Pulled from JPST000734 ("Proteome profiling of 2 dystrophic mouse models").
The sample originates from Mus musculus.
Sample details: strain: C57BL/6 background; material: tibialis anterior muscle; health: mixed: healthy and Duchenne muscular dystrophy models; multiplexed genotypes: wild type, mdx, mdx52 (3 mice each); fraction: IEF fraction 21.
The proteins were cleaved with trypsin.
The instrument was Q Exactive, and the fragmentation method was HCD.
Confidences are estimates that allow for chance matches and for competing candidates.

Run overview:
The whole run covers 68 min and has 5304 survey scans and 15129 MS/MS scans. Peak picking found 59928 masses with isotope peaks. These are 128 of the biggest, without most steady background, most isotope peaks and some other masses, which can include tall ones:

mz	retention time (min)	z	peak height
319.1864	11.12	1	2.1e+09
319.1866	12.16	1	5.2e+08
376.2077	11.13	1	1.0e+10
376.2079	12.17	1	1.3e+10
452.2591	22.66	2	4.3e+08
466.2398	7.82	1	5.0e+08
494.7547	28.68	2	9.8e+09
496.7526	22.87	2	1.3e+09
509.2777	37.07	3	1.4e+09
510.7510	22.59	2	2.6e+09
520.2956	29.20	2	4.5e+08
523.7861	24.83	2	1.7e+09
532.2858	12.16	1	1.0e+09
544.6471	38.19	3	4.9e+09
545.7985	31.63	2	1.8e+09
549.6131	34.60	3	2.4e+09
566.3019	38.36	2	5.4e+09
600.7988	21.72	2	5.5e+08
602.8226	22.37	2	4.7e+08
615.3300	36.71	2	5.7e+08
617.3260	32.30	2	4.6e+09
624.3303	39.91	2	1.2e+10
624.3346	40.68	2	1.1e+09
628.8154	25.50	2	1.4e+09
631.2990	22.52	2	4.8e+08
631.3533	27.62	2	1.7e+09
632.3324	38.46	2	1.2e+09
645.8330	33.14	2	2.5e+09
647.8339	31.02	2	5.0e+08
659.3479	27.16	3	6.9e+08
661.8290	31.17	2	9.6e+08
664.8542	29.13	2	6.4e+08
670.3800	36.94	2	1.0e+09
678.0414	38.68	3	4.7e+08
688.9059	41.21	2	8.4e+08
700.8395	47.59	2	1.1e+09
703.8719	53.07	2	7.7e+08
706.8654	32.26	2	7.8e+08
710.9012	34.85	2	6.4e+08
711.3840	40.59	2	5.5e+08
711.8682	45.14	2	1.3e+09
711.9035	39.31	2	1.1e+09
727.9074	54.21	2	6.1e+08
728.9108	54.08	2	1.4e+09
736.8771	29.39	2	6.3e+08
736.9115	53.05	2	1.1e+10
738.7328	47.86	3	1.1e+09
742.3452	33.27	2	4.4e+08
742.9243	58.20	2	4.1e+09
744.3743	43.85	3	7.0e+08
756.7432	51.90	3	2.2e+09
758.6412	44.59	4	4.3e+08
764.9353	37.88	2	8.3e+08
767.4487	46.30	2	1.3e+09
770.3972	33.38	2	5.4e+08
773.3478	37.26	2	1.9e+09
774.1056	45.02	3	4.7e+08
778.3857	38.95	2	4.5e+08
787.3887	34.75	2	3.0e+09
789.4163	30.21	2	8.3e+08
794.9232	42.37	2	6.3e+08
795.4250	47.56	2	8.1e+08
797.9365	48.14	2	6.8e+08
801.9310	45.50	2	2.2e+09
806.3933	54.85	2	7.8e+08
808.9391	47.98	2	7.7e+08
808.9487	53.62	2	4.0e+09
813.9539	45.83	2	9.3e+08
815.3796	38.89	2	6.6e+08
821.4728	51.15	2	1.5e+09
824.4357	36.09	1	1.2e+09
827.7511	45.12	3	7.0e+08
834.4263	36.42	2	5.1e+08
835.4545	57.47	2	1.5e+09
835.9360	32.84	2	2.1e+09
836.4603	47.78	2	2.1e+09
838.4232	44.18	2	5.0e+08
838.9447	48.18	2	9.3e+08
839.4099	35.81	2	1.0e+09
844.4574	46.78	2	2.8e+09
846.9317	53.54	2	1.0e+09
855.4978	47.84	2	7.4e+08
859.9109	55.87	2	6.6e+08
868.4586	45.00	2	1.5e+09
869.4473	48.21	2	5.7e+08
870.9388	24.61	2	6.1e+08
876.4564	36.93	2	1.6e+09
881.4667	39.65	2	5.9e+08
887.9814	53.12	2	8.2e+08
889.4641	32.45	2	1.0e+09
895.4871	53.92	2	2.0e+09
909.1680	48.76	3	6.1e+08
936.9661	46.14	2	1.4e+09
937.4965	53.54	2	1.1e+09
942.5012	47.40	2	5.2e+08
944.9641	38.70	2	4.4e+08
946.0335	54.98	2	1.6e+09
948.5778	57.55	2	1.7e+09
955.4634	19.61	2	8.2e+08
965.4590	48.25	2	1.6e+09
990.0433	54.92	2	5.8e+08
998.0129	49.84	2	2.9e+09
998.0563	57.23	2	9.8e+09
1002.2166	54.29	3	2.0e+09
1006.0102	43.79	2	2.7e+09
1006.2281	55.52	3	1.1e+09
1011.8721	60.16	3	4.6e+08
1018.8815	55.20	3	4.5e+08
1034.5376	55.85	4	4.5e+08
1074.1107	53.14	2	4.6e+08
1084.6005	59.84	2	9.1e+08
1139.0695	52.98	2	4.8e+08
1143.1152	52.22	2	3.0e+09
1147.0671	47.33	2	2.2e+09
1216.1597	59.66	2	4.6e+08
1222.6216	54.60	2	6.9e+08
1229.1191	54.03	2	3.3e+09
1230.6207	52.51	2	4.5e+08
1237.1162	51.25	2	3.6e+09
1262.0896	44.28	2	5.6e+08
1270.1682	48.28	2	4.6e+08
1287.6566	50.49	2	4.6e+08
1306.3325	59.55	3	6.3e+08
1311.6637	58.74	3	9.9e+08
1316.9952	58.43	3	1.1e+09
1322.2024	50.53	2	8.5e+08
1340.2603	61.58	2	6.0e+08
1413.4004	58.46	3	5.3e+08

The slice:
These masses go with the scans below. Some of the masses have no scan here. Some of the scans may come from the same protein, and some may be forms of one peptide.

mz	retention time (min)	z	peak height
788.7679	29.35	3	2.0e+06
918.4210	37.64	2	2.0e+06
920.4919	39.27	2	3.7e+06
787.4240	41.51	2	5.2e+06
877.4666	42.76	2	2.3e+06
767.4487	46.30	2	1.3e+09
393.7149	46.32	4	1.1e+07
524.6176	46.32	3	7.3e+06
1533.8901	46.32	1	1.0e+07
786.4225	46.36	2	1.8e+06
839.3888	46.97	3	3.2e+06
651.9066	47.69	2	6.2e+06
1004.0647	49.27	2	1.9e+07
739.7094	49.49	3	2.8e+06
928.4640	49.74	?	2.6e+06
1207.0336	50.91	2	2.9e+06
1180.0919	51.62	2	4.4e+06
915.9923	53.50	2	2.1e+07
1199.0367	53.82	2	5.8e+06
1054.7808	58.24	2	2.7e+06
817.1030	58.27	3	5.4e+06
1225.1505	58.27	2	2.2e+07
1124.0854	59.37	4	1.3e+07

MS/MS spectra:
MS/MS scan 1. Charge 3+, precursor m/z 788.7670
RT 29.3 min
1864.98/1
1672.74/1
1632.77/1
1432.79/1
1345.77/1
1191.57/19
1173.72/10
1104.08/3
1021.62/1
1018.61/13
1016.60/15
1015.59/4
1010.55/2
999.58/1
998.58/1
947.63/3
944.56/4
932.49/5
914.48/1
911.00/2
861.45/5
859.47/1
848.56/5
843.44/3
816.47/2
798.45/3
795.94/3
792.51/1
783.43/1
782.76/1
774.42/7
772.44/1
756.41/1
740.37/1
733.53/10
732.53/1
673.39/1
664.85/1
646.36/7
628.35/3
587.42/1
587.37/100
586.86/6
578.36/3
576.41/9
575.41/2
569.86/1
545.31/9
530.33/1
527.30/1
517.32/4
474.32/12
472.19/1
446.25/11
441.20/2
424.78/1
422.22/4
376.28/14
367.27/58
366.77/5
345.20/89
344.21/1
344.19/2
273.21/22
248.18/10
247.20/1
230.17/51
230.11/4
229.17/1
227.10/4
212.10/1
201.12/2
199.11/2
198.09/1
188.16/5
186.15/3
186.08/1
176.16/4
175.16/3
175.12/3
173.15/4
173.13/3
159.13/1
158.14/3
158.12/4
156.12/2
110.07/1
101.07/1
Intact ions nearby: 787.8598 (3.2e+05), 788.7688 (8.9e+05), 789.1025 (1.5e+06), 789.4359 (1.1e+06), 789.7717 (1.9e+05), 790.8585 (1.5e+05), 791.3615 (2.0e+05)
Rank 1: (tmt)-N(deam)TVTQSASGDPEVDK(tmt)K(tmt)
ID confidence: 0.99
Other possibilities: none close
Assignments: 101.07 [Imm-Q], 173.13 [int(TV-28)], 199.11 [int(PE-28)], 201.12 [int(TV)], 212.10 [int(TQ-18)], 227.10 [int(PE)], 230.11 [int(TQ)], 230.17 [whole tag], 345.20 [b1], 367.27 [y2^2], 376.28 [y1], 424.78 [y3^2], 441.20 [int(DPEV)], 446.25 [b2], 474.32 [y4^2], 517.32 [a3], 527.30 [b3-18], 545.31 [b3], 578.36 [y6-18^2], 587.37 [y6^2], 628.35 [b4-18], 646.36 [b4], 673.39 [y8^2], 733.53 [y2], 756.41 [b5-18], 774.42 [b5], 782.76 [precursor-18^3], 795.94 [y11^2], 798.45 [int(PEVDK(tmt))], 843.44 [b6-18], 848.56 [y3], 861.45 [b6], 914.48 [b7-18], 932.49 [b7], 947.63 [y4], 1010.55 [y15^2], 1173.72 [y6], 1191.57 [b10], 1345.77 [y8], 1432.79 [y9]

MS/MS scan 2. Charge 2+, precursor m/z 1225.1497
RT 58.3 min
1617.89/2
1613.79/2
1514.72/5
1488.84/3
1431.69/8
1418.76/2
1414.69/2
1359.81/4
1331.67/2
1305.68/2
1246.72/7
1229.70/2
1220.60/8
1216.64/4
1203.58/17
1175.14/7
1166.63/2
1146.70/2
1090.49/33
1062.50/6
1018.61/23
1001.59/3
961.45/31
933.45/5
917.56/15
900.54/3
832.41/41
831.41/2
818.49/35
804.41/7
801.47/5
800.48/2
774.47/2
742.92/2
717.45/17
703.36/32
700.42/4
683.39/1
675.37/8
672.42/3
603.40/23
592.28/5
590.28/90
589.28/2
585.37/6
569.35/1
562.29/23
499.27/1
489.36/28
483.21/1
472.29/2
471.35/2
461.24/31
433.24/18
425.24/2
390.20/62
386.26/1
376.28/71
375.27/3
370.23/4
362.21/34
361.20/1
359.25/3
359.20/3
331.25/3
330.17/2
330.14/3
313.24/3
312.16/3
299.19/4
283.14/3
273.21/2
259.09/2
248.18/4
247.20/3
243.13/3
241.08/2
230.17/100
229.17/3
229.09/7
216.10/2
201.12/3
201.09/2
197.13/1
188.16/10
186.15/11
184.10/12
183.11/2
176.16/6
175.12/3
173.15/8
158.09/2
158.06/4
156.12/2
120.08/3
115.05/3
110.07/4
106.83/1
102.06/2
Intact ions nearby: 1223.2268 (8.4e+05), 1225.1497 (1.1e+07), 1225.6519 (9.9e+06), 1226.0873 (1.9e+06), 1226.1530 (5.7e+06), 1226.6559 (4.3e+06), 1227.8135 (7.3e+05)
Rank 1: (tmt)-C(cam)AELEEELK(succ)TVTNNLK(tmt)
ID confidence: 0.90
Other possibilities: none close
Assignments: 102.06 [Imm-E], 183.11 [int(TV-18)], 201.09 [int(AE)], 201.12 [int(TV)], 216.10 [int(TN)], 229.09 [int(NN)], 230.17 [whole tag], 241.08 [int(EE-18)], 243.13 [int(EL)], 259.09 [int(EE)], 312.16 [int(K(succ)T-18)], 330.14 [int(TNN)], 330.17 [int(K(succ)T)], 359.25 [y1-17], 362.21 [a1], 376.28 [y1], 390.20 [b1], 433.24 [a2], 461.24 [b2], 471.35 [y2-18], 489.36 [y2], 562.29 [a3], 590.28 [b3], 603.40 [y3], 675.37 [a4], 700.42 [y4-17], 703.36 [b4], 717.45 [y4], 800.48 [y5-18], 801.47 [y5-17], 804.41 [a5], 818.49 [y5], 832.41 [b5], 900.54 [y6-17], 917.56 [y6], 933.45 [a6], 961.45 [b6], 1001.59 [y7-17], 1018.61 [y7], 1062.50 [a7], 1090.49 [b7], 1203.58 [b8], 1216.64 [precursor-17^2], 1229.70 [y8-17], 1246.72 [y8], 1359.81 [y9], 1431.69 [b9], 1488.84 [y10], 1514.72 [b10-18], 1613.79 [b11-18], 1617.89 [y11]

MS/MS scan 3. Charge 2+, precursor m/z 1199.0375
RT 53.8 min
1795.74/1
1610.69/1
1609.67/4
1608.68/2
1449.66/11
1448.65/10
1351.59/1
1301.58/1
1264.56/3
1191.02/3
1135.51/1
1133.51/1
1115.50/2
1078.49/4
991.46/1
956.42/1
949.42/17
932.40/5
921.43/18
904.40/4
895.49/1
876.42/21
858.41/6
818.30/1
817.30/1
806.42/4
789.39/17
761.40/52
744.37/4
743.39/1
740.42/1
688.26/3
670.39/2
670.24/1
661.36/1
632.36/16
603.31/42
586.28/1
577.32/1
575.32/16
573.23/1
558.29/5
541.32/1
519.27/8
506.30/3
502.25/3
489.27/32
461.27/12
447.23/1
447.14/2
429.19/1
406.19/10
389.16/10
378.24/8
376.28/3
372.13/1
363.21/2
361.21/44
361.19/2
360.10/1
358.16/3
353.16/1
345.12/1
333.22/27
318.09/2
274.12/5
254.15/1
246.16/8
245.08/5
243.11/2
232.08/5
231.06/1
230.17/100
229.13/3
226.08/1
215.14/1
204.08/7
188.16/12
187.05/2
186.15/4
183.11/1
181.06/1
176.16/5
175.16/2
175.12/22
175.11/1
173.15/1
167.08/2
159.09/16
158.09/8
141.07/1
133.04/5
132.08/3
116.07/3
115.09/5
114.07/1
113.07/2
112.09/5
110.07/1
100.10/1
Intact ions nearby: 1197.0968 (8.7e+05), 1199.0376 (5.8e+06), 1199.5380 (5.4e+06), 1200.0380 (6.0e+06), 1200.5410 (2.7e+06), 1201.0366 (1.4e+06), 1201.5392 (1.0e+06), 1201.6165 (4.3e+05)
Rank 1: (tmt)-MQNWC(cam)PSWSDDEIIC(cam)AR
ID confidence: 0.99
Other possibilities: none close
Assignments: 112.09 [Imm-R-17], 133.04 [Imm-C(cam)], 158.09 [y1-17], 159.09 [Imm-W], 175.12 [y1], 204.08 [int(C(cam)A-28)], 229.13 [y2-17], 230.17 [whole tag], 231.06 [int(DD)], 232.08 [int(C(cam)A)], 243.11 [int(QN)], 245.08 [int(DE)], 246.16 [y2], 274.12 [int(SW)], 318.09 [int(SDD)], 333.22 [a1], 345.12 [int(C(cam)PS)], 358.16 [int(DEI)], 360.10 [int(DDE)], 361.21 [b1], 389.16 [y3-17], 406.19 [y3], 429.19 [int(QNW)], 447.14 [int(SDDE)], 461.27 [a2], 489.27 [b2], 502.25 [y4-17], 519.27 [y4], 573.23 [int(PSWSD)], 575.32 [a3], 586.28 [b3-17], 603.31 [b3], 632.36 [y5], 688.26 [int(PSWSDD)], 743.39 [y6-18], 744.37 [y6-17], 761.40 [y6], 789.39 [b4], 858.41 [y7-18], 876.42 [y7], 921.43 [a5], 932.40 [b5-17], 949.42 [b5], 991.46 [y8], 1078.49 [y9], 1115.50 [b7-18], 1133.51 [b7], 1264.56 [y10], 1301.58 [b8-18], 1351.59 [y11], 1448.65 [y12], 1449.66 [y12 iso1], 1608.68 [y13]

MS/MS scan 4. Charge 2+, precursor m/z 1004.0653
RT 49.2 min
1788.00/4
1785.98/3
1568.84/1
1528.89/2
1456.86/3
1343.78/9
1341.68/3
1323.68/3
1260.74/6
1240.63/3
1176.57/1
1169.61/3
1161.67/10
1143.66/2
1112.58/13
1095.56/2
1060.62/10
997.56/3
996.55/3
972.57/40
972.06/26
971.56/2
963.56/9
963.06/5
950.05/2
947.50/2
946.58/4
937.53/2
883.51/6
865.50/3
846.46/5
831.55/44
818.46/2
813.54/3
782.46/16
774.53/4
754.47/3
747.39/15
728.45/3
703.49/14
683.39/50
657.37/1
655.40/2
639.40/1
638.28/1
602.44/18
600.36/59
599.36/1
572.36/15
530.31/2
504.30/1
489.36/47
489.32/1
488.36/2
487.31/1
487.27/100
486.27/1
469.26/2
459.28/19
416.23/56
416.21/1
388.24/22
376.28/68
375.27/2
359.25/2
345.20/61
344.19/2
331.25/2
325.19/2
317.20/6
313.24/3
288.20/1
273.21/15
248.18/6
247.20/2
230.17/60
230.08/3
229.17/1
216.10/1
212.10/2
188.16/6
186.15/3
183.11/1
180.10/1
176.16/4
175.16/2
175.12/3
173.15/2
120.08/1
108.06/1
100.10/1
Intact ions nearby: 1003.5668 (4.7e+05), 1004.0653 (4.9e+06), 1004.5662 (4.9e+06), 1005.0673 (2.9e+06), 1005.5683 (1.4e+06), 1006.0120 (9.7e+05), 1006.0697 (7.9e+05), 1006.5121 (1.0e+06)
Rank 1: (tmt)-DAALM(ox)VTNDGATILK(tmt)
ID confidence: 0.99
Other possibilities: none close
Assignments: 216.10 [int(TN)], 230.08 [int(ND)], 230.17 [whole tag], 317.20 [a1], 345.20 [b1], 359.25 [y1-17], 376.28 [y1], 388.24 [a2], 416.23 [b2], 459.28 [a3], 469.26 [b3-18], 487.27 [b3], 489.36 [y2], 572.36 [a4], 600.36 [b4], 602.44 [y3], 683.39 [b5-64], 703.49 [y4], 747.39 [b5], 774.53 [y5], 782.46 [b6-64], 813.54 [y6-18], 818.46 [a6], 831.55 [y6], 846.46 [b6], 883.51 [b7-64], 946.58 [y7], 947.50 [b7], 972.06 [precursor-64^2], 972.57 [precursor-64^2 iso1], 997.56 [b8-64], 1060.62 [y8], 1112.58 [b9-64], 1143.66 [y9-18], 1161.67 [y9], 1176.57 [b9], 1240.63 [b11-64], 1260.74 [y10], 1341.68 [b12-64], 1343.78 [y11-64], 1456.86 [y12-64]

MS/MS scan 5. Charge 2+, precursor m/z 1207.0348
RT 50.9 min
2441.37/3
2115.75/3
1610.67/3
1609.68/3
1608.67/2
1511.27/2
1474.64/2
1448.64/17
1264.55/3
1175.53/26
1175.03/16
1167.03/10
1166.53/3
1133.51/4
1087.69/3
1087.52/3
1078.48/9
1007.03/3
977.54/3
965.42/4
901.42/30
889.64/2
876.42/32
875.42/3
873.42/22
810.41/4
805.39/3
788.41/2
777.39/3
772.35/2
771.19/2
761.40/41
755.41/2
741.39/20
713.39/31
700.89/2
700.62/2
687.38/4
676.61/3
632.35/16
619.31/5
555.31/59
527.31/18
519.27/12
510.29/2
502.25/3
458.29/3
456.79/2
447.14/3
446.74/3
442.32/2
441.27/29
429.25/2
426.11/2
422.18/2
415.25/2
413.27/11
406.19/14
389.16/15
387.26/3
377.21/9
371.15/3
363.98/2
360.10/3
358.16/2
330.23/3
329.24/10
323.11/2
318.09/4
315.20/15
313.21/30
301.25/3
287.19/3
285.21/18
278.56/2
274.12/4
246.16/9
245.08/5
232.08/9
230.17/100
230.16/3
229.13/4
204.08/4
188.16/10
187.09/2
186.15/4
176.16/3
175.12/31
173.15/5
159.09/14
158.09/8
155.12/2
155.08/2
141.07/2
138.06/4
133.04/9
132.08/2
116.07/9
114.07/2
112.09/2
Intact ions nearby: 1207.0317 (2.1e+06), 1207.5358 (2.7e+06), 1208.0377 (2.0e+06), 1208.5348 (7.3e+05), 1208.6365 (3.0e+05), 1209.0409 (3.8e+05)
Relative to scan 3, this peptide measures about 15.99 Da heavier. The peaks in common include that scan's y4, y5, y6, y7, y9, y10, y12 and y13. Moved by the same mass: scan 3's b1 to 377.21, b3 to 619.31, b4 to 805.39, b5 to 965.42.
Rank 1: (tmt)-M(ox)QNWC(cam)PSWSDDEIIC(cam)AR
ID confidence: 0.99
Other possibilities: none close
Assignments: 112.09 [Imm-R-17], 133.04 [Imm-C(cam)], 158.09 [y1-17], 159.09 [Imm-W], 175.12 [y1], 229.13 [y2-17], 230.17 [whole tag], 246.16 [y2], 318.09 [int(SDD)], 358.16 [int(DEI)], 360.10 [int(DDE)], 377.21 [b1], 389.16 [y3-17], 406.19 [y3], 441.27 [b2-64], 447.14 [int(SDDE)], 502.25 [y4-17], 519.27 [y4], 555.31 [b3-64], 619.31 [b3], 632.35 [y5], 741.39 [b4-64], 761.40 [y6], 777.39 [a4], 805.39 [b4], 876.42 [y7], 901.42 [b5-64], 965.42 [b5], 1078.48 [y9], 1175.03 [precursor-64^2], 1175.53 [precursor-64^2 iso1], 1264.55 [y10], 1448.64 [y12], 1608.67 [y13], 1609.68 [y13 iso1], 1610.67 [y13 iso2]

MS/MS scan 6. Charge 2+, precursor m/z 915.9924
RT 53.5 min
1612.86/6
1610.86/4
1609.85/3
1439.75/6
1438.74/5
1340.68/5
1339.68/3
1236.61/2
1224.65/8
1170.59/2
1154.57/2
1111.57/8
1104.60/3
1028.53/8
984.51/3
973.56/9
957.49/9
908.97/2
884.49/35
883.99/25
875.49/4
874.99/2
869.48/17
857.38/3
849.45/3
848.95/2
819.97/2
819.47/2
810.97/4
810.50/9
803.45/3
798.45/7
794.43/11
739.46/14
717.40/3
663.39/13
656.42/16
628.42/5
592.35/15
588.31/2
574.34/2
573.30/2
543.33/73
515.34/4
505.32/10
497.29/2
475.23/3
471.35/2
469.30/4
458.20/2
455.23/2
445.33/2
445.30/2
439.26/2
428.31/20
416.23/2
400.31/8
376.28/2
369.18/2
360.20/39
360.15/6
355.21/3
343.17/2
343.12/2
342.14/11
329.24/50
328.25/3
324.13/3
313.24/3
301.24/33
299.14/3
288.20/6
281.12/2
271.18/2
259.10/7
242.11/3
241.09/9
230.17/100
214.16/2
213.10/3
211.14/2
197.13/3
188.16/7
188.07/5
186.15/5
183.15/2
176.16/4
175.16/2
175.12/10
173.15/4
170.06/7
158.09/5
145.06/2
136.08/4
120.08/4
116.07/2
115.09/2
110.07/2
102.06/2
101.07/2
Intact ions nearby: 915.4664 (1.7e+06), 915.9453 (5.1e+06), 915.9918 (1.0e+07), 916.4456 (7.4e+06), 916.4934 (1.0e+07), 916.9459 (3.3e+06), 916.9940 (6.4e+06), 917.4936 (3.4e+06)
Rank 1: (tmt)-VVDLM(ox)AYMASK(tmt)E
ID confidence: 0.99
Other possibilities: none close
Assignments: 102.06 [Imm-E], 136.08 [Imm-Y], 230.17 [whole tag], 301.24 [a1], 329.24 [b1], 400.31 [a2], 428.31 [b2], 505.32 [y2], 515.34 [a3], 543.33 [b3], 574.34 [y3-18], 592.35 [y3], 628.42 [a4], 656.42 [b4], 663.39 [y4], 739.46 [b5-64], 794.43 [y5], 803.45 [b5], 810.50 [b6-64], 883.99 [precursor-64^2], 884.49 [precursor-64^2 iso1], 957.49 [y6], 973.56 [b7-64], 1028.53 [y7], 1104.60 [b8-64], 1111.57 [y8-64], 1224.65 [y9-64], 1339.68 [y10-64], 1340.68 [y10-64 iso1], 1438.74 [y11-64], 1439.75 [y11-64 iso1]

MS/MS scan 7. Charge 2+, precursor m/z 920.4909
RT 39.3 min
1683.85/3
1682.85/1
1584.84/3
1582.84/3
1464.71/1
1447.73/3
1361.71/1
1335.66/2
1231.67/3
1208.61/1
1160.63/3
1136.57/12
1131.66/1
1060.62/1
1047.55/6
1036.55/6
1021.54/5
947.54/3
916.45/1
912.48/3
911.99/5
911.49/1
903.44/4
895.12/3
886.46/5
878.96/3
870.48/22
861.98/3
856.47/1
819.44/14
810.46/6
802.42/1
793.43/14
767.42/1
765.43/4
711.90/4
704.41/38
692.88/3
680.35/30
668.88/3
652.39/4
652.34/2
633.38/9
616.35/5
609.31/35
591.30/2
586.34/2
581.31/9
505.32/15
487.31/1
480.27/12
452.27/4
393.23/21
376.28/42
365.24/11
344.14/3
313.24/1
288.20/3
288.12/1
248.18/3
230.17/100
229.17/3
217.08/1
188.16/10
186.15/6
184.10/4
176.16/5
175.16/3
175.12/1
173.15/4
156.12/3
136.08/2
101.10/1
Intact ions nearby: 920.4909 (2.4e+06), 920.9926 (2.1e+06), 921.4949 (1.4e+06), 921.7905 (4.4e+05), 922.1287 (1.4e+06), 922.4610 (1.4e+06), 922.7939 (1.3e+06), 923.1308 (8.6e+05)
Rank 1: (tmt)-YSEALK(succ)DAQEK(tmt)
ID confidence: 0.90
Other possibilities: none close
Assignments: 136.08 [Imm-Y], 217.08 [int(SE)], 230.17 [whole tag], 288.12 [int(SEA)], 344.14 [int(K(succ)D)], 365.24 [a1], 376.28 [y1], 393.23 [b1], 452.27 [a2], 480.27 [b2], 487.31 [y2-18], 505.32 [y2], 581.31 [a3], 591.30 [b3-18], 609.31 [b3], 633.38 [y3], 680.35 [b4], 704.41 [y4], 765.43 [a5], 793.43 [b5], 802.42 [y5-17], 819.44 [y5], 911.49 [precursor-18^2], 1021.54 [b6], 1047.55 [y6], 1136.57 [b7], 1160.63 [y7], 1231.67 [y8], 1335.66 [b9], 1464.71 [b10]

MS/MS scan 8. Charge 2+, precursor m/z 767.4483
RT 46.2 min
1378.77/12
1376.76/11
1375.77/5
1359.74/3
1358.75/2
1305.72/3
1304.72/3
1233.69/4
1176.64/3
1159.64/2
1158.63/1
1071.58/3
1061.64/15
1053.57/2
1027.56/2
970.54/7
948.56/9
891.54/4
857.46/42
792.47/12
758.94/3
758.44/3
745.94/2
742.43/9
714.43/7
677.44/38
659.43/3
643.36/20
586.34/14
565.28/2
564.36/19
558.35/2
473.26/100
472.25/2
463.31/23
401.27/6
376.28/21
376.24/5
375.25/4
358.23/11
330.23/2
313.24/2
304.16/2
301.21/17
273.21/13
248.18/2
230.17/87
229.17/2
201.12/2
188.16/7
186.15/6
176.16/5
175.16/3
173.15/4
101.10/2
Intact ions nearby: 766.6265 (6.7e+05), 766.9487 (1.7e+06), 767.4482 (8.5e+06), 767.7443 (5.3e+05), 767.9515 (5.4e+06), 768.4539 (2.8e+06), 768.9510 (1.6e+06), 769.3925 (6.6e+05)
Rank 1: (tmt)-AGDLGVDLTSK(tmt)
ID confidence: 0.99
Other possibilities: none close
Assignments: 230.17 [whole tag], 273.21 [a1], 301.21 [b1], 330.23 [a2], 358.23 [b2], 376.28 [y1], 463.31 [y2], 473.26 [b3], 558.35 [a4], 564.36 [y3], 586.34 [b4], 643.36 [b5], 659.43 [y4-18], 677.44 [y4], 714.43 [a6], 742.43 [b6], 758.44 [precursor-18^2], 758.94 [precursor-18^2 iso1], 792.47 [y5], 857.46 [b7], 891.54 [y6], 948.56 [y7], 970.54 [b8], 1053.57 [b9-18], 1061.64 [y8], 1071.58 [b9], 1158.63 [b10], 1159.64 [y9-17], 1233.69 [y10]

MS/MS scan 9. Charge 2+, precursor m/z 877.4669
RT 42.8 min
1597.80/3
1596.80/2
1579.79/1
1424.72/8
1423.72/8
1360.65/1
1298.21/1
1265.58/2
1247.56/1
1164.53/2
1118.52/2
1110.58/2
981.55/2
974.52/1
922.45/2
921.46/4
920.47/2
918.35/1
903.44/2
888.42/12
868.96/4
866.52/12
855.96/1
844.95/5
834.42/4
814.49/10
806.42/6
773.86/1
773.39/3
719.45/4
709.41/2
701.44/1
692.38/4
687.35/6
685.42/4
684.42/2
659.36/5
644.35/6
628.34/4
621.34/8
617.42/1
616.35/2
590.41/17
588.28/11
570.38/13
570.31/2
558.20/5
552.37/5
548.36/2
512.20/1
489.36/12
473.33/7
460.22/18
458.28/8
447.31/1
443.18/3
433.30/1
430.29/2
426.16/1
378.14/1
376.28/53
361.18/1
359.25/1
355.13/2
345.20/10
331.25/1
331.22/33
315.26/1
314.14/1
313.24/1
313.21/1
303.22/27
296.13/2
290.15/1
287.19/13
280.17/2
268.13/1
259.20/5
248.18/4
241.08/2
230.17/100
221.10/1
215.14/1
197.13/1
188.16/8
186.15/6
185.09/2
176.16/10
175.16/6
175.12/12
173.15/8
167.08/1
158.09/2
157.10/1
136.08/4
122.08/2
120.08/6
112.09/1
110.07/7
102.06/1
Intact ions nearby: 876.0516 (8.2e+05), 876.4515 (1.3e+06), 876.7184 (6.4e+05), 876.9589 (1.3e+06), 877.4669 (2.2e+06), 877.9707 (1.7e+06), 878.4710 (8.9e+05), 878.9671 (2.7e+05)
Rank 1: (tmt)-TPSEEDFETIK(tmt)
ID confidence: 0.99
Other possibilities: none close
Assignments: 102.06 [Imm-E], 120.08 [Imm-F], 230.17 [whole tag], 296.13 [int(PSE-18)], 303.22 [a1], 314.14 [int(PSE)], 331.22 [b1], 359.25 [y1-17], 376.28 [y1], 443.18 [int(PSEE)], 489.36 [y2], 558.20 [int(PSEED)], 590.41 [y3], 616.35 [a4], 644.35 [b4], 701.44 [y4-18], 719.45 [y4], 773.39 [b5], 866.52 [y5], 868.96 [precursor-17^2], 888.42 [b6], 981.55 [y6], 1110.58 [y7], 1164.53 [b8], 1247.56 [b9-18], 1265.58 [b9], 1360.65 [b10-18], 1423.72 [y10], 1424.72 [y10 iso1]

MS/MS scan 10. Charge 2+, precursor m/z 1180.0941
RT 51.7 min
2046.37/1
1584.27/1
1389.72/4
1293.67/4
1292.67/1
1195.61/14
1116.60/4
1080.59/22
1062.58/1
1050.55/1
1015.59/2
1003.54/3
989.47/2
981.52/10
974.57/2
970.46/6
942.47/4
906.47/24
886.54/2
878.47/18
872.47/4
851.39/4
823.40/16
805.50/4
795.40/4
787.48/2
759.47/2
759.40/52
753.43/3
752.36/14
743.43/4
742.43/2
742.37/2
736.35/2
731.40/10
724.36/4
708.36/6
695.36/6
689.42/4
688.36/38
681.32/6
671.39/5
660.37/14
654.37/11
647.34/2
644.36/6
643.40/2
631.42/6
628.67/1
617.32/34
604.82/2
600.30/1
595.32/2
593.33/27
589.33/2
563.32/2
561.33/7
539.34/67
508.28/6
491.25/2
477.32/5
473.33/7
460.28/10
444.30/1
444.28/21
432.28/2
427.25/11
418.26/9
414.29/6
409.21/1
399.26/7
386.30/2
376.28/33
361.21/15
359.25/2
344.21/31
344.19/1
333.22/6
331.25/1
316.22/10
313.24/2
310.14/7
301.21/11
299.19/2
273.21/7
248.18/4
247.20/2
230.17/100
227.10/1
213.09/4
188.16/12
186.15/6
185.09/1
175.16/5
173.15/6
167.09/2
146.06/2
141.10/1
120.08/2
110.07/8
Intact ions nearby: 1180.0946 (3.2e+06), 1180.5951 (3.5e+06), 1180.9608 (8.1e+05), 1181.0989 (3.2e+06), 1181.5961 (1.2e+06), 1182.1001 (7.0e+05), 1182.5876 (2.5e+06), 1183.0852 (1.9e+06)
Rank 1: (tmt)-MVTM(ox)VEIDQM(ox)VIDGC(cam)K(tmt)
ID confidence: 0.90
Other possibilities: none close
Assignments: 230.17 [whole tag], 333.22 [a1], 359.25 [y1-17], 361.21 [b1], 376.28 [y1], 432.28 [a2], 460.28 [b2], 561.33 [b3], 593.33 [y3], 644.36 [b4-64], 708.36 [b4], 743.43 [b5-64], 872.47 [b6-64], 1003.54 [y7-64]

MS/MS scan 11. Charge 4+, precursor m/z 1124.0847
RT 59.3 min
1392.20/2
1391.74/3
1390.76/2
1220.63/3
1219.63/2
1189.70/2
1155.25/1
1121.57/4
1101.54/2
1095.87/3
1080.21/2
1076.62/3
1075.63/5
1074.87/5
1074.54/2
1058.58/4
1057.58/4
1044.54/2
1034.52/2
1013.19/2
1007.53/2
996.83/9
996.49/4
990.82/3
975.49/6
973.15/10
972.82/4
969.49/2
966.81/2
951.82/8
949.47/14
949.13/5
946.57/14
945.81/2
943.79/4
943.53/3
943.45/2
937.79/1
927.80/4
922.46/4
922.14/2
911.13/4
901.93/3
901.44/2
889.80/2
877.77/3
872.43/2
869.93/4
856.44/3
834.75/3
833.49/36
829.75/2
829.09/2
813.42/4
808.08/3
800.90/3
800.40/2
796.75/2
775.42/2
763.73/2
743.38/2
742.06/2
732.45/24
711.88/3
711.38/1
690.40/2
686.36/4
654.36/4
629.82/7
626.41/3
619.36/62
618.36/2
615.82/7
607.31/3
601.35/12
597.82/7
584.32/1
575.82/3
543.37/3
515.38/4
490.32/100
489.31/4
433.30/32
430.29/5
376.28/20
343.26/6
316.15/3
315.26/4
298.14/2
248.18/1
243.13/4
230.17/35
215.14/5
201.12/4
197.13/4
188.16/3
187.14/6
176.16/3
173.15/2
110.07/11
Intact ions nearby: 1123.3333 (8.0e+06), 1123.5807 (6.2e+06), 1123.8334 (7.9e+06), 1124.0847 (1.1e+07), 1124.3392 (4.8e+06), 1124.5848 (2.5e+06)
Rank 1: (tmt)-LSIM(ox)TSENHLNNSDK(tmt)EVDEVDAALSDLEITLEGGK(tmt) at M+3
ID confidence: 0.95
Other possibilities: none close
Assignments: 110.07 [Imm-H], 187.14 [int(IT-28)], 197.13 [int(IT-18)], 201.12 [int(SI)], 215.14 [int(IT)], 230.17 [whole tag], 243.13 [int(LE)], 298.14 [int(LSD-18)], 315.26 [a1], 316.15 [int(LSD)], 343.26 [b1], 376.28 [y1], 430.29 [b2], 433.30 [y2], 490.32 [y3], 515.38 [a3], 543.37 [b3], 601.35 [y4-18], 619.36 [y4], 626.41 [b4-64], 629.82 [b9^2], 686.36 [b10^2], 690.40 [b4], 732.45 [y5], 743.38 [b11^2], 800.40 [b12^2], 800.90 [b12^2 iso1], 833.49 [y6], 834.75 [b18^3], 877.77 [b19^3], 901.44 [b14^2], 901.93 [b14^2 iso1], 943.53 [b7-64], 946.57 [y7], 949.13 [b21^3], 949.47 [b21^3 iso1], 972.82 [b22^3], 973.15 [b22^3 iso1], 996.49 [b23^3], 996.83 [b23^3 iso1], 1007.53 [b7], 1057.58 [b8-64], 1058.58 [b8-64 iso1], 1101.54 [b26^3], 1121.57 [b8], 1390.76 [y11]

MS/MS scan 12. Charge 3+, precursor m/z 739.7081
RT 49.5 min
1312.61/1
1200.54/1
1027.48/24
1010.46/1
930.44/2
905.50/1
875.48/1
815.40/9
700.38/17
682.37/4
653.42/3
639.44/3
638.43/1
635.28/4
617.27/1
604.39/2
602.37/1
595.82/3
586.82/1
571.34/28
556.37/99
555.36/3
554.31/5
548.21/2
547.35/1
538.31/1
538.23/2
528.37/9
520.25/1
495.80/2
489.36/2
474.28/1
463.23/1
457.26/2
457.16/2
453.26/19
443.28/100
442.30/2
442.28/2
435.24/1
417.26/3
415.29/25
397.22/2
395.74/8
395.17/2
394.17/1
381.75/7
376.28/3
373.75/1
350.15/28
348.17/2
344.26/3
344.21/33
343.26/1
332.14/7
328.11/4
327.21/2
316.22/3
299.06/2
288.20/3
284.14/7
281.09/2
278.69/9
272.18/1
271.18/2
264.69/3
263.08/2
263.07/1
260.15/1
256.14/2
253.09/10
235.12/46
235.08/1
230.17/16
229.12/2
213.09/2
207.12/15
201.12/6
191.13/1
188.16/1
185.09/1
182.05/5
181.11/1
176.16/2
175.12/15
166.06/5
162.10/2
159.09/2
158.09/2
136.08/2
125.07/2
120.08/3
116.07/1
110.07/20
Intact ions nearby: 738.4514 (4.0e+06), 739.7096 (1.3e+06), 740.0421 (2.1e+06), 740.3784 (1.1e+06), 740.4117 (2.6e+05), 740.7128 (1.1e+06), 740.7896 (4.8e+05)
Rank 1: (tmt)-NVIPHDIGDPDDEPWLR
ID confidence: 0.99
Other possibilities: none close
Assignments: 110.07 [Imm-H], 158.09 [y1-17], 159.09 [Imm-W], 175.12 [y1], 185.09 [int(DP-28)], 201.12 [int(DI-28)], 207.12 [int(PH-28)], 213.09 [int(DP)], 229.12 [int(DI)], 230.17 [whole tag], 235.12 [int(PH)], 253.09 [int(HD)], 256.14 [int(PW-28)], 271.18 [y2-17], 284.14 [int(PW)], 288.20 [y2], 316.22 [a1], 328.11 [int(DPD)], 344.21 [b1], 350.15 [int(PHD)], 395.74 [b5^2], 397.22 [int(PWL)], 415.29 [a2], 443.28 [b2], 453.26 [b6^2], 457.16 [int(PDDE)], 457.26 [y3-17], 463.23 [int(IPHD)], 474.28 [y3], 520.25 [int(PHDIG)], 528.37 [a3], 538.31 [b8^2], 554.31 [y4-17], 556.37 [b3], 571.34 [y4], 586.82 [b9-18^2], 595.82 [b9^2], 635.28 [int(PHDIGD)], 653.42 [b4], 682.37 [y5-18], 700.38 [y5], 815.40 [y6], 905.50 [b6], 930.44 [y7], 1010.46 [y8-17], 1027.48 [y8], 1312.61 [y11]

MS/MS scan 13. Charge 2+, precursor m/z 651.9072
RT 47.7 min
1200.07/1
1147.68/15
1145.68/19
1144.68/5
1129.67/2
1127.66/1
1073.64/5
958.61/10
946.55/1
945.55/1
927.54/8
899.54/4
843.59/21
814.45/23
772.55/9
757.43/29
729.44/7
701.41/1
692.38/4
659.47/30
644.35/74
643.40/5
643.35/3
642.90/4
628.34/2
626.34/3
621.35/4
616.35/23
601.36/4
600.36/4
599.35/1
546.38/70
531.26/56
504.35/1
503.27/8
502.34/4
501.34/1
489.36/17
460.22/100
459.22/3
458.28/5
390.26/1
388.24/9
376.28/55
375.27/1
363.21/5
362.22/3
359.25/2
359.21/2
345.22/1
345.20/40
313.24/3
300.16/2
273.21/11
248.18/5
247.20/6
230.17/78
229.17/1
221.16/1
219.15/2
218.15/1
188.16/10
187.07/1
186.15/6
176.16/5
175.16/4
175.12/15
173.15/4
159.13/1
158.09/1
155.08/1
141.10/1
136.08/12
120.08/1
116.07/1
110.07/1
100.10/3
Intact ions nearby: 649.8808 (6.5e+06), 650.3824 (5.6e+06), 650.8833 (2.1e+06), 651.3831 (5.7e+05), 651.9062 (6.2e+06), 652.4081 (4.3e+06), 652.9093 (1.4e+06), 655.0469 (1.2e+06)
Rank 1: (tmt)-DDALIGLK(tmt)
ID confidence: 0.99
Other possibilities: none close
Assignments: 187.07 [int(DA)], 230.17 [whole tag], 300.16 [int(DAL)], 345.20 [b1], 359.25 [y1-17], 376.28 [y1], 460.22 [b2], 489.36 [y2], 503.27 [a3], 531.26 [b3], 546.38 [y3], 616.35 [a4], 626.34 [b4-18], 642.90 [precursor-18^2], 643.40 [precursor-18^2 iso1], 644.35 [b4], 659.47 [y4], 729.44 [a5], 757.43 [b5], 772.55 [y5], 814.45 [b6], 843.59 [y6], 899.54 [a7], 927.54 [b7], 958.61 [y7]

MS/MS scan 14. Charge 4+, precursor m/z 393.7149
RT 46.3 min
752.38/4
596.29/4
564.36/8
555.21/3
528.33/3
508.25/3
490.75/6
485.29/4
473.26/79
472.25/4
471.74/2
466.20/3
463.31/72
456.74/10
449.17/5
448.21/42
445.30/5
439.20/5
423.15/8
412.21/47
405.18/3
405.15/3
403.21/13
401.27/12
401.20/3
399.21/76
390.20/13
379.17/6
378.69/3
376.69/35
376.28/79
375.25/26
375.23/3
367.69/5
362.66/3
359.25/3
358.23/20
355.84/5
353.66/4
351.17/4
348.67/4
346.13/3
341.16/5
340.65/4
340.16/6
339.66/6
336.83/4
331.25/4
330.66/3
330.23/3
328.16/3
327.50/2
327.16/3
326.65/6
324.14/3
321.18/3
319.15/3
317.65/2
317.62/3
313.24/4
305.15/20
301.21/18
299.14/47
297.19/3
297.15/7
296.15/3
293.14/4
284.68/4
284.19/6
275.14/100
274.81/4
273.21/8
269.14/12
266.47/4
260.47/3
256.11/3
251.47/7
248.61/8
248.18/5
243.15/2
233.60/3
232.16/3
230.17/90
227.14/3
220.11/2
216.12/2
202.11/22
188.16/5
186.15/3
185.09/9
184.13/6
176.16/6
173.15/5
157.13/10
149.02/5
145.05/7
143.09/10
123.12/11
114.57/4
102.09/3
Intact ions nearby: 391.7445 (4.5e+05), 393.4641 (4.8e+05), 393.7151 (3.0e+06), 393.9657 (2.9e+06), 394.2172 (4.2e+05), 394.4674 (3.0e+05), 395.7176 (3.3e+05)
Compared with scan 8, this peptide measures about 37.95 Da heavier. Shared peaks include scan 8's b1, b2, y1, y2 and y3.
Rank 1: (tmt)-AGDLGVDLTSK(tmt), carrying a calcium ion in place of two protons (+37.947 Da) at an undetermined site
ID confidence: 0.90
Other possibilities: none close
Assignments: 230.17 [whole tag], 232.16 [y2^2], 273.21 [a1], 301.21 [b1], 330.23 [a2], 358.23 [b2], 359.25 [y1-17], 376.28 [y1], 445.30 [y2-18], 463.31 [y2], 564.36 [y3]

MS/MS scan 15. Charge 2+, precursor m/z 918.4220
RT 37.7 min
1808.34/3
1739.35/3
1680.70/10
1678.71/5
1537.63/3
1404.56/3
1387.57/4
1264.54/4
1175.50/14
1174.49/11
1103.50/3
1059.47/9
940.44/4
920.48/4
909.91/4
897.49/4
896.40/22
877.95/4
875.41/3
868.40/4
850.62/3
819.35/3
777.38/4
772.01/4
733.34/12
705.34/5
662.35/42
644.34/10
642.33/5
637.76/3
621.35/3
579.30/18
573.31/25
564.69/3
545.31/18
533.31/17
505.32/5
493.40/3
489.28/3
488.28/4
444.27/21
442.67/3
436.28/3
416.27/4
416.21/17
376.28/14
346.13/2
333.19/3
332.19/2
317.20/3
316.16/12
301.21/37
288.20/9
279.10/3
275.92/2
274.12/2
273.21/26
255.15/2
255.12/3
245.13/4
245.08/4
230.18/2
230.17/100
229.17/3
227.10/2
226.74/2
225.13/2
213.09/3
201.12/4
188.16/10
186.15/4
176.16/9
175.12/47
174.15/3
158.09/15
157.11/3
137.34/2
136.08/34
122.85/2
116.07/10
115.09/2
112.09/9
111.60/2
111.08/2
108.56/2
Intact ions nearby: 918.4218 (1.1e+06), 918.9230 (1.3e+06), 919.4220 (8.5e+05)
Rank 1: (tmt)-AE(me)EC(cam)YYDETVASR
ID confidence: 0.90
Other possibilities: none close
Assignments: 112.09 [Imm-R-17], 136.08 [Imm-Y], 157.11 [y1-18], 158.09 [y1-17], 175.12 [y1], 201.12 [int(TV)], 230.17 [whole tag], 245.08 [int(DE)], 245.13 [y2-17], 273.21 [a1], 279.10 [int(YD)], 301.21 [b1], 316.16 [y3-17], 333.19 [y3], 346.13 [int(DET)], 416.27 [a2], 444.27 [b2], 533.31 [y5], 545.31 [a3], 573.31 [b3], 644.34 [y6-18], 662.35 [y6], 705.34 [a4], 733.34 [b4], 777.38 [y7], 896.40 [b5], 909.91 [precursor-17^2], 940.44 [y8], 1059.47 [b6], 1103.50 [y9], 1174.49 [b7], 1175.50 [b7 iso1]

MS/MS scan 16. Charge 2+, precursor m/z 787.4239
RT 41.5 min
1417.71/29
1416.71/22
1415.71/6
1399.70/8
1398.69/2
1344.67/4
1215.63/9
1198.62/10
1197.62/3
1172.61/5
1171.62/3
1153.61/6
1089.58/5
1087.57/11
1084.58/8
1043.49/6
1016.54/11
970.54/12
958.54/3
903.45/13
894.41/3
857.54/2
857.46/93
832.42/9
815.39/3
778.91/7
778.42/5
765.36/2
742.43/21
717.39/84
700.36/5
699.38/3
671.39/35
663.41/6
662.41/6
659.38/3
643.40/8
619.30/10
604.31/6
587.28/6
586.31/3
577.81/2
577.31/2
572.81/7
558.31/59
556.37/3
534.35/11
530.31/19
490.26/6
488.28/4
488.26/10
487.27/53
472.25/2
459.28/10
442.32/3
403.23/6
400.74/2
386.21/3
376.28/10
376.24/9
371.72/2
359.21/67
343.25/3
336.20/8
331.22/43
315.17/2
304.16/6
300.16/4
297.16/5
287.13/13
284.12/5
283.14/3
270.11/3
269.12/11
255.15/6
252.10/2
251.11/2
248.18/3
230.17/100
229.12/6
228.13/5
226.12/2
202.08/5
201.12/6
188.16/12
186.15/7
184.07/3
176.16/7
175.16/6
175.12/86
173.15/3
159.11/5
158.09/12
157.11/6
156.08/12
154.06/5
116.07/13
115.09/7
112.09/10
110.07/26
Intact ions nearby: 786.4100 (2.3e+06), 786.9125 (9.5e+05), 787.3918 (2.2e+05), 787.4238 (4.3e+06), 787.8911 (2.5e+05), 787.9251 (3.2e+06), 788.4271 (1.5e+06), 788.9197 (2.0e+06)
Rank 1: (tmt)-EQALADLNSVER
ID confidence: 0.99
Other possibilities: none close
Assignments: 112.09 [Imm-R-17], 157.11 [y1-18], 158.09 [y1-17], 175.12 [y1], 184.07 [int(NS-18)], 201.12 [int(DL-28)], 202.08 [int(NS)], 228.13 [int(LN)], 229.12 [int(DL)], 230.17 [whole tag], 287.13 [y2-17], 297.16 [int(LNS-18)], 300.16 [int(LAD)], 304.16 [y2], 315.17 [int(LNS)], 331.22 [a1], 359.21 [b1], 386.21 [y3-17], 403.23 [y3], 459.28 [a2], 472.25 [y4-18], 487.27 [b2], 490.26 [y4], 530.31 [a3], 558.31 [b3], 587.28 [y5-17], 604.31 [y5], 643.40 [a4], 671.39 [b4], 699.38 [y6-18], 700.36 [y6-17], 717.39 [y6], 742.43 [b5], 778.42 [precursor-18^2], 778.91 [precursor-17^2], 815.39 [y7-17], 832.42 [y7], 857.46 [b6], 903.45 [y8], 970.54 [b7], 1016.54 [y9], 1084.58 [b8], 1087.57 [y10], 1153.61 [b9-18], 1171.62 [b9], 1197.62 [y11-18], 1198.62 [y11-17], 1215.63 [y11]

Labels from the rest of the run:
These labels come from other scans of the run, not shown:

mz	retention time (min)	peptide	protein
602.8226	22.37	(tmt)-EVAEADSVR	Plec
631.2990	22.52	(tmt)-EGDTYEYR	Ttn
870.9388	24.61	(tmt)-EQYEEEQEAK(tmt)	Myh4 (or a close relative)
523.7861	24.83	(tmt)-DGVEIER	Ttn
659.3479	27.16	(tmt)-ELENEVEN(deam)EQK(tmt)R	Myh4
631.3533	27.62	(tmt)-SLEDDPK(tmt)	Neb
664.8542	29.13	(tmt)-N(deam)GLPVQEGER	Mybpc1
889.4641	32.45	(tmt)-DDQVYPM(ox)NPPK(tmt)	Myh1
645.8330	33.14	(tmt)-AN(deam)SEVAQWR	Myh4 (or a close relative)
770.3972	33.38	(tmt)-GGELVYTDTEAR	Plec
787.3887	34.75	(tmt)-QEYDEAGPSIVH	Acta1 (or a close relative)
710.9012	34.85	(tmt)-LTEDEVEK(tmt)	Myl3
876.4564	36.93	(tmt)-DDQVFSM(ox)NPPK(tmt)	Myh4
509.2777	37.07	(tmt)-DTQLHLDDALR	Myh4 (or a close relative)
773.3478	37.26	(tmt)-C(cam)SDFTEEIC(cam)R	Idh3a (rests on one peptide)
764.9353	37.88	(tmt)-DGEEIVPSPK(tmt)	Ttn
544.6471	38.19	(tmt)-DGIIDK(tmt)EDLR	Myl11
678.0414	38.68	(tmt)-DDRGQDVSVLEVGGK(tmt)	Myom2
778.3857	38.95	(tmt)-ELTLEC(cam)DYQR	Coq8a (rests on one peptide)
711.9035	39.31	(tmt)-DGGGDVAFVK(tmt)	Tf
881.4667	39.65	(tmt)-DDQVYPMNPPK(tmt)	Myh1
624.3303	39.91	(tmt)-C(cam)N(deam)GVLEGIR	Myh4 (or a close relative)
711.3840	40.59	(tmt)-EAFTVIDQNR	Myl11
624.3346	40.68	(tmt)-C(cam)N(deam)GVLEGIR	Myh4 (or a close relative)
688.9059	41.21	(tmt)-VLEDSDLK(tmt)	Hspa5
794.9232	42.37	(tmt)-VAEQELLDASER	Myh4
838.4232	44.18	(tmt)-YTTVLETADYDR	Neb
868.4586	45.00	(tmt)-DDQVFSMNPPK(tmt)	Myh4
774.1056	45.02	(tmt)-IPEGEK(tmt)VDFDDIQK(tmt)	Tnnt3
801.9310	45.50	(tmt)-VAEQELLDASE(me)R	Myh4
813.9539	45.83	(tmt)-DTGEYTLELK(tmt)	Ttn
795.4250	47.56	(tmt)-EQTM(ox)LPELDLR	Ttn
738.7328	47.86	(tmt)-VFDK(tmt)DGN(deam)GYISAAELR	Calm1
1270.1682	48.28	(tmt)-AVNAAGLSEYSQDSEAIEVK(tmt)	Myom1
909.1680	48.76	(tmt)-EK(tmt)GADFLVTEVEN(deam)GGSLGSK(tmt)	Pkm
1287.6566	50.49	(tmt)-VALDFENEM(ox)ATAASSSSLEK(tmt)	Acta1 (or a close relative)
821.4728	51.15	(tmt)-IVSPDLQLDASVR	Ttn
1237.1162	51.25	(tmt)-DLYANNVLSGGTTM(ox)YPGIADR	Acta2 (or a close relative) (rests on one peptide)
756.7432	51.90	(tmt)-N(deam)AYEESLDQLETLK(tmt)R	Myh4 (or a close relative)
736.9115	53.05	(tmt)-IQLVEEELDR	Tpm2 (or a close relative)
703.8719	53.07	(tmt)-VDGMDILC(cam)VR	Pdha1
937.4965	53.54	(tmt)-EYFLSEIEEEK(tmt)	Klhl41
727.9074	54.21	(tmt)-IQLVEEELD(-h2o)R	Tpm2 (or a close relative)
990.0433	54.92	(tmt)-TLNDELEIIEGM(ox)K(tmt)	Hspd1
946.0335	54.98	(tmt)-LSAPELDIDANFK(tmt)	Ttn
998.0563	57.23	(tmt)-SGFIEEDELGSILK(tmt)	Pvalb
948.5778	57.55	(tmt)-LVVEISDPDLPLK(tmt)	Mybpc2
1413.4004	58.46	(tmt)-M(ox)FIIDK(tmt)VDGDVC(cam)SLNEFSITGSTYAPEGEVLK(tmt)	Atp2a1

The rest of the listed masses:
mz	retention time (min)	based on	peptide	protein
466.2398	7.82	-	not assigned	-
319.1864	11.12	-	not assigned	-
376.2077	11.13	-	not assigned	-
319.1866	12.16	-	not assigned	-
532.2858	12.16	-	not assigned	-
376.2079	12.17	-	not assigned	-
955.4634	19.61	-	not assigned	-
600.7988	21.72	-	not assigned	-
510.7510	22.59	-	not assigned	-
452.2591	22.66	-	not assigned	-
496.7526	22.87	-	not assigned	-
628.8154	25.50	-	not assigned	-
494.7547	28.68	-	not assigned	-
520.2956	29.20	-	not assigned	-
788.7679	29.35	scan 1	(tmt)-N(deam)TVTQSASGDPEVDK(tmt)K(tmt)	Eif2a
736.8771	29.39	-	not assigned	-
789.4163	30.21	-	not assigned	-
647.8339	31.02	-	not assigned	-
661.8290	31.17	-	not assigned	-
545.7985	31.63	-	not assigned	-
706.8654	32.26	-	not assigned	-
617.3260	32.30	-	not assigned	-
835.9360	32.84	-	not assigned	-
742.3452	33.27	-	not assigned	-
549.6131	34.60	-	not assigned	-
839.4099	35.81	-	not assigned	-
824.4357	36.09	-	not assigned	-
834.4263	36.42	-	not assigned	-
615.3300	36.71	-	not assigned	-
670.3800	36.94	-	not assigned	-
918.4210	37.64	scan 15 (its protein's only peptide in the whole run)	(tmt)-AE(me)EC(cam)YYDETVASR	Lama2 (rests on one peptide)
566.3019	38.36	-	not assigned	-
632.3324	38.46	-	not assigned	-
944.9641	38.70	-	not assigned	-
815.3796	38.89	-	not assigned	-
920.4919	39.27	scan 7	(tmt)-YSEALK(succ)DAQEK(tmt)	Tpm1 (or a close relative)
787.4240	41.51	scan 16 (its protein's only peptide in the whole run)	(tmt)-EQALADLNSVER	Tacc1 (rests on one peptide)
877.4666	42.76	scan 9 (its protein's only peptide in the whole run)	(tmt)-TPSEEDFETIK(tmt)	Mast2 (rests on one peptide)
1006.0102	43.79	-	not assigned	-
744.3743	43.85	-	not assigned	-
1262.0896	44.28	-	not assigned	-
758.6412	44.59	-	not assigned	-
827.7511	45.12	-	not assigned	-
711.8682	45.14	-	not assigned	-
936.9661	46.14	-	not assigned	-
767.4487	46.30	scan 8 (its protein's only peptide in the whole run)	(tmt)-AGDLGVDLTSK(tmt)	Etfb (rests on one peptide)
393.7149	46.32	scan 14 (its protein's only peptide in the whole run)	(tmt)-AGDLGVDLTSK(tmt) and a calcium ion in place of two protons (+37.947 Da), position not fixed by the fragments	Etfb (rests on one peptide)
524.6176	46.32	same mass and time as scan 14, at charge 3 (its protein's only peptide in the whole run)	(tmt)-AGDLGVDLTSK(tmt) plus a calcium ion in place of two protons (+37.947 Da), site not determined	Etfb (rests on one peptide)
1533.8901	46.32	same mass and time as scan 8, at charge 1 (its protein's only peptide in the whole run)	(tmt)-AGDLGVDLTSK(tmt)	Etfb (rests on one peptide)
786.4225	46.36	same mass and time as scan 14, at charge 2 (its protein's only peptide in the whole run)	(tmt)-AGDLGVDLTSK(tmt) + a calcium ion in place of two protons (+37.947 Da) (site open)	Etfb (rests on one peptide)
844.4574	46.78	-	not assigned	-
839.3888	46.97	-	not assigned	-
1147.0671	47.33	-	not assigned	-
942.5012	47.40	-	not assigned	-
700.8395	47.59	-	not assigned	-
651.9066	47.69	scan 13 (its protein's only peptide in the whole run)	(tmt)-DDALIGLK(tmt)	Coq2 (rests on one peptide)
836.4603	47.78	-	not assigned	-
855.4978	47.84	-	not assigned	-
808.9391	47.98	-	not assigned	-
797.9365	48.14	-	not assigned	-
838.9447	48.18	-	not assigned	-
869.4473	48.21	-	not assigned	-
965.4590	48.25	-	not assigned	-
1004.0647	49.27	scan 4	(tmt)-DAALM(ox)VTNDGATILK(tmt)	Cct2
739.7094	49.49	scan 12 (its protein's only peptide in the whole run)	(tmt)-NVIPHDIGDPDDEPWLR	Gba2 (rests on one peptide)
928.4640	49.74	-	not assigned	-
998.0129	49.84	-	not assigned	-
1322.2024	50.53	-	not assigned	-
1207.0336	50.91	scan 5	(tmt)-M(ox)QNWC(cam)PSWSDDEIIC(cam)AR	Eif2a
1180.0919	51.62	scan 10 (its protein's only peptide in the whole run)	(tmt)-MVTM(ox)VEIDQM(ox)VIDGC(cam)K(tmt)	Sms (rests on one peptide)
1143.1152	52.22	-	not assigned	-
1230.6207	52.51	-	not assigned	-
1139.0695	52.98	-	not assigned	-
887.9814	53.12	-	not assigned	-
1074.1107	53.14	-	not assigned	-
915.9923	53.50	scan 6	(tmt)-VVDLM(ox)AYMASK(tmt)E	Gapdh
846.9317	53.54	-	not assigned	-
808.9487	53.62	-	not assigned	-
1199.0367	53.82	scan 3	(tmt)-MQNWC(cam)PSWSDDEIIC(cam)AR	Eif2a
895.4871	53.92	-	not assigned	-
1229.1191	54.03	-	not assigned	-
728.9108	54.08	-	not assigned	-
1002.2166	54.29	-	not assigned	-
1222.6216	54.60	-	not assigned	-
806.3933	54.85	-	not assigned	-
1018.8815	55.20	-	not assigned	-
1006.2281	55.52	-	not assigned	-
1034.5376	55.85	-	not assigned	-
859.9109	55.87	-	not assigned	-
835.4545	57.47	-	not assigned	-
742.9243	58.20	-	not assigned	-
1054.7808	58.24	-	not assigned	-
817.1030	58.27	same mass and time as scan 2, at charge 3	(tmt)-C(cam)AELEEELK(succ)TVTNNLK(tmt)	Tpm1
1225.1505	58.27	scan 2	(tmt)-C(cam)AELEEELK(succ)TVTNNLK(tmt)	Tpm1
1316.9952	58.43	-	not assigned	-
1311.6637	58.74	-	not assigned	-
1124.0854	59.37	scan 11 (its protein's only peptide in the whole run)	(tmt)-LSIM(ox)TSENHLNNSDK(tmt)EVDEVDAALSDLEITLEGGK(tmt) at M+3	Fermt2 (rests on one peptide)
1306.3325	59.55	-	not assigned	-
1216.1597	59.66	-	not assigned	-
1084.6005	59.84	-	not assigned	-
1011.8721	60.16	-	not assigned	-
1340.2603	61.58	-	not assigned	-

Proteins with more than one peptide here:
- Scans 1, 3 and 5: 2 peptides of Eukaryotic translation initiation factor 2A (Eif2a, Q8BJW6). These scans cover residues 128-144 and 517-532 of its 581 residues.
- Scans 2 and 7: 2 peptides of Tropomyosin alpha-1 chain (Tpm1, P58771). These scans cover residues 60-70 and 190-205 of its 284 residues. 1 of the peptides could also come from a close relative.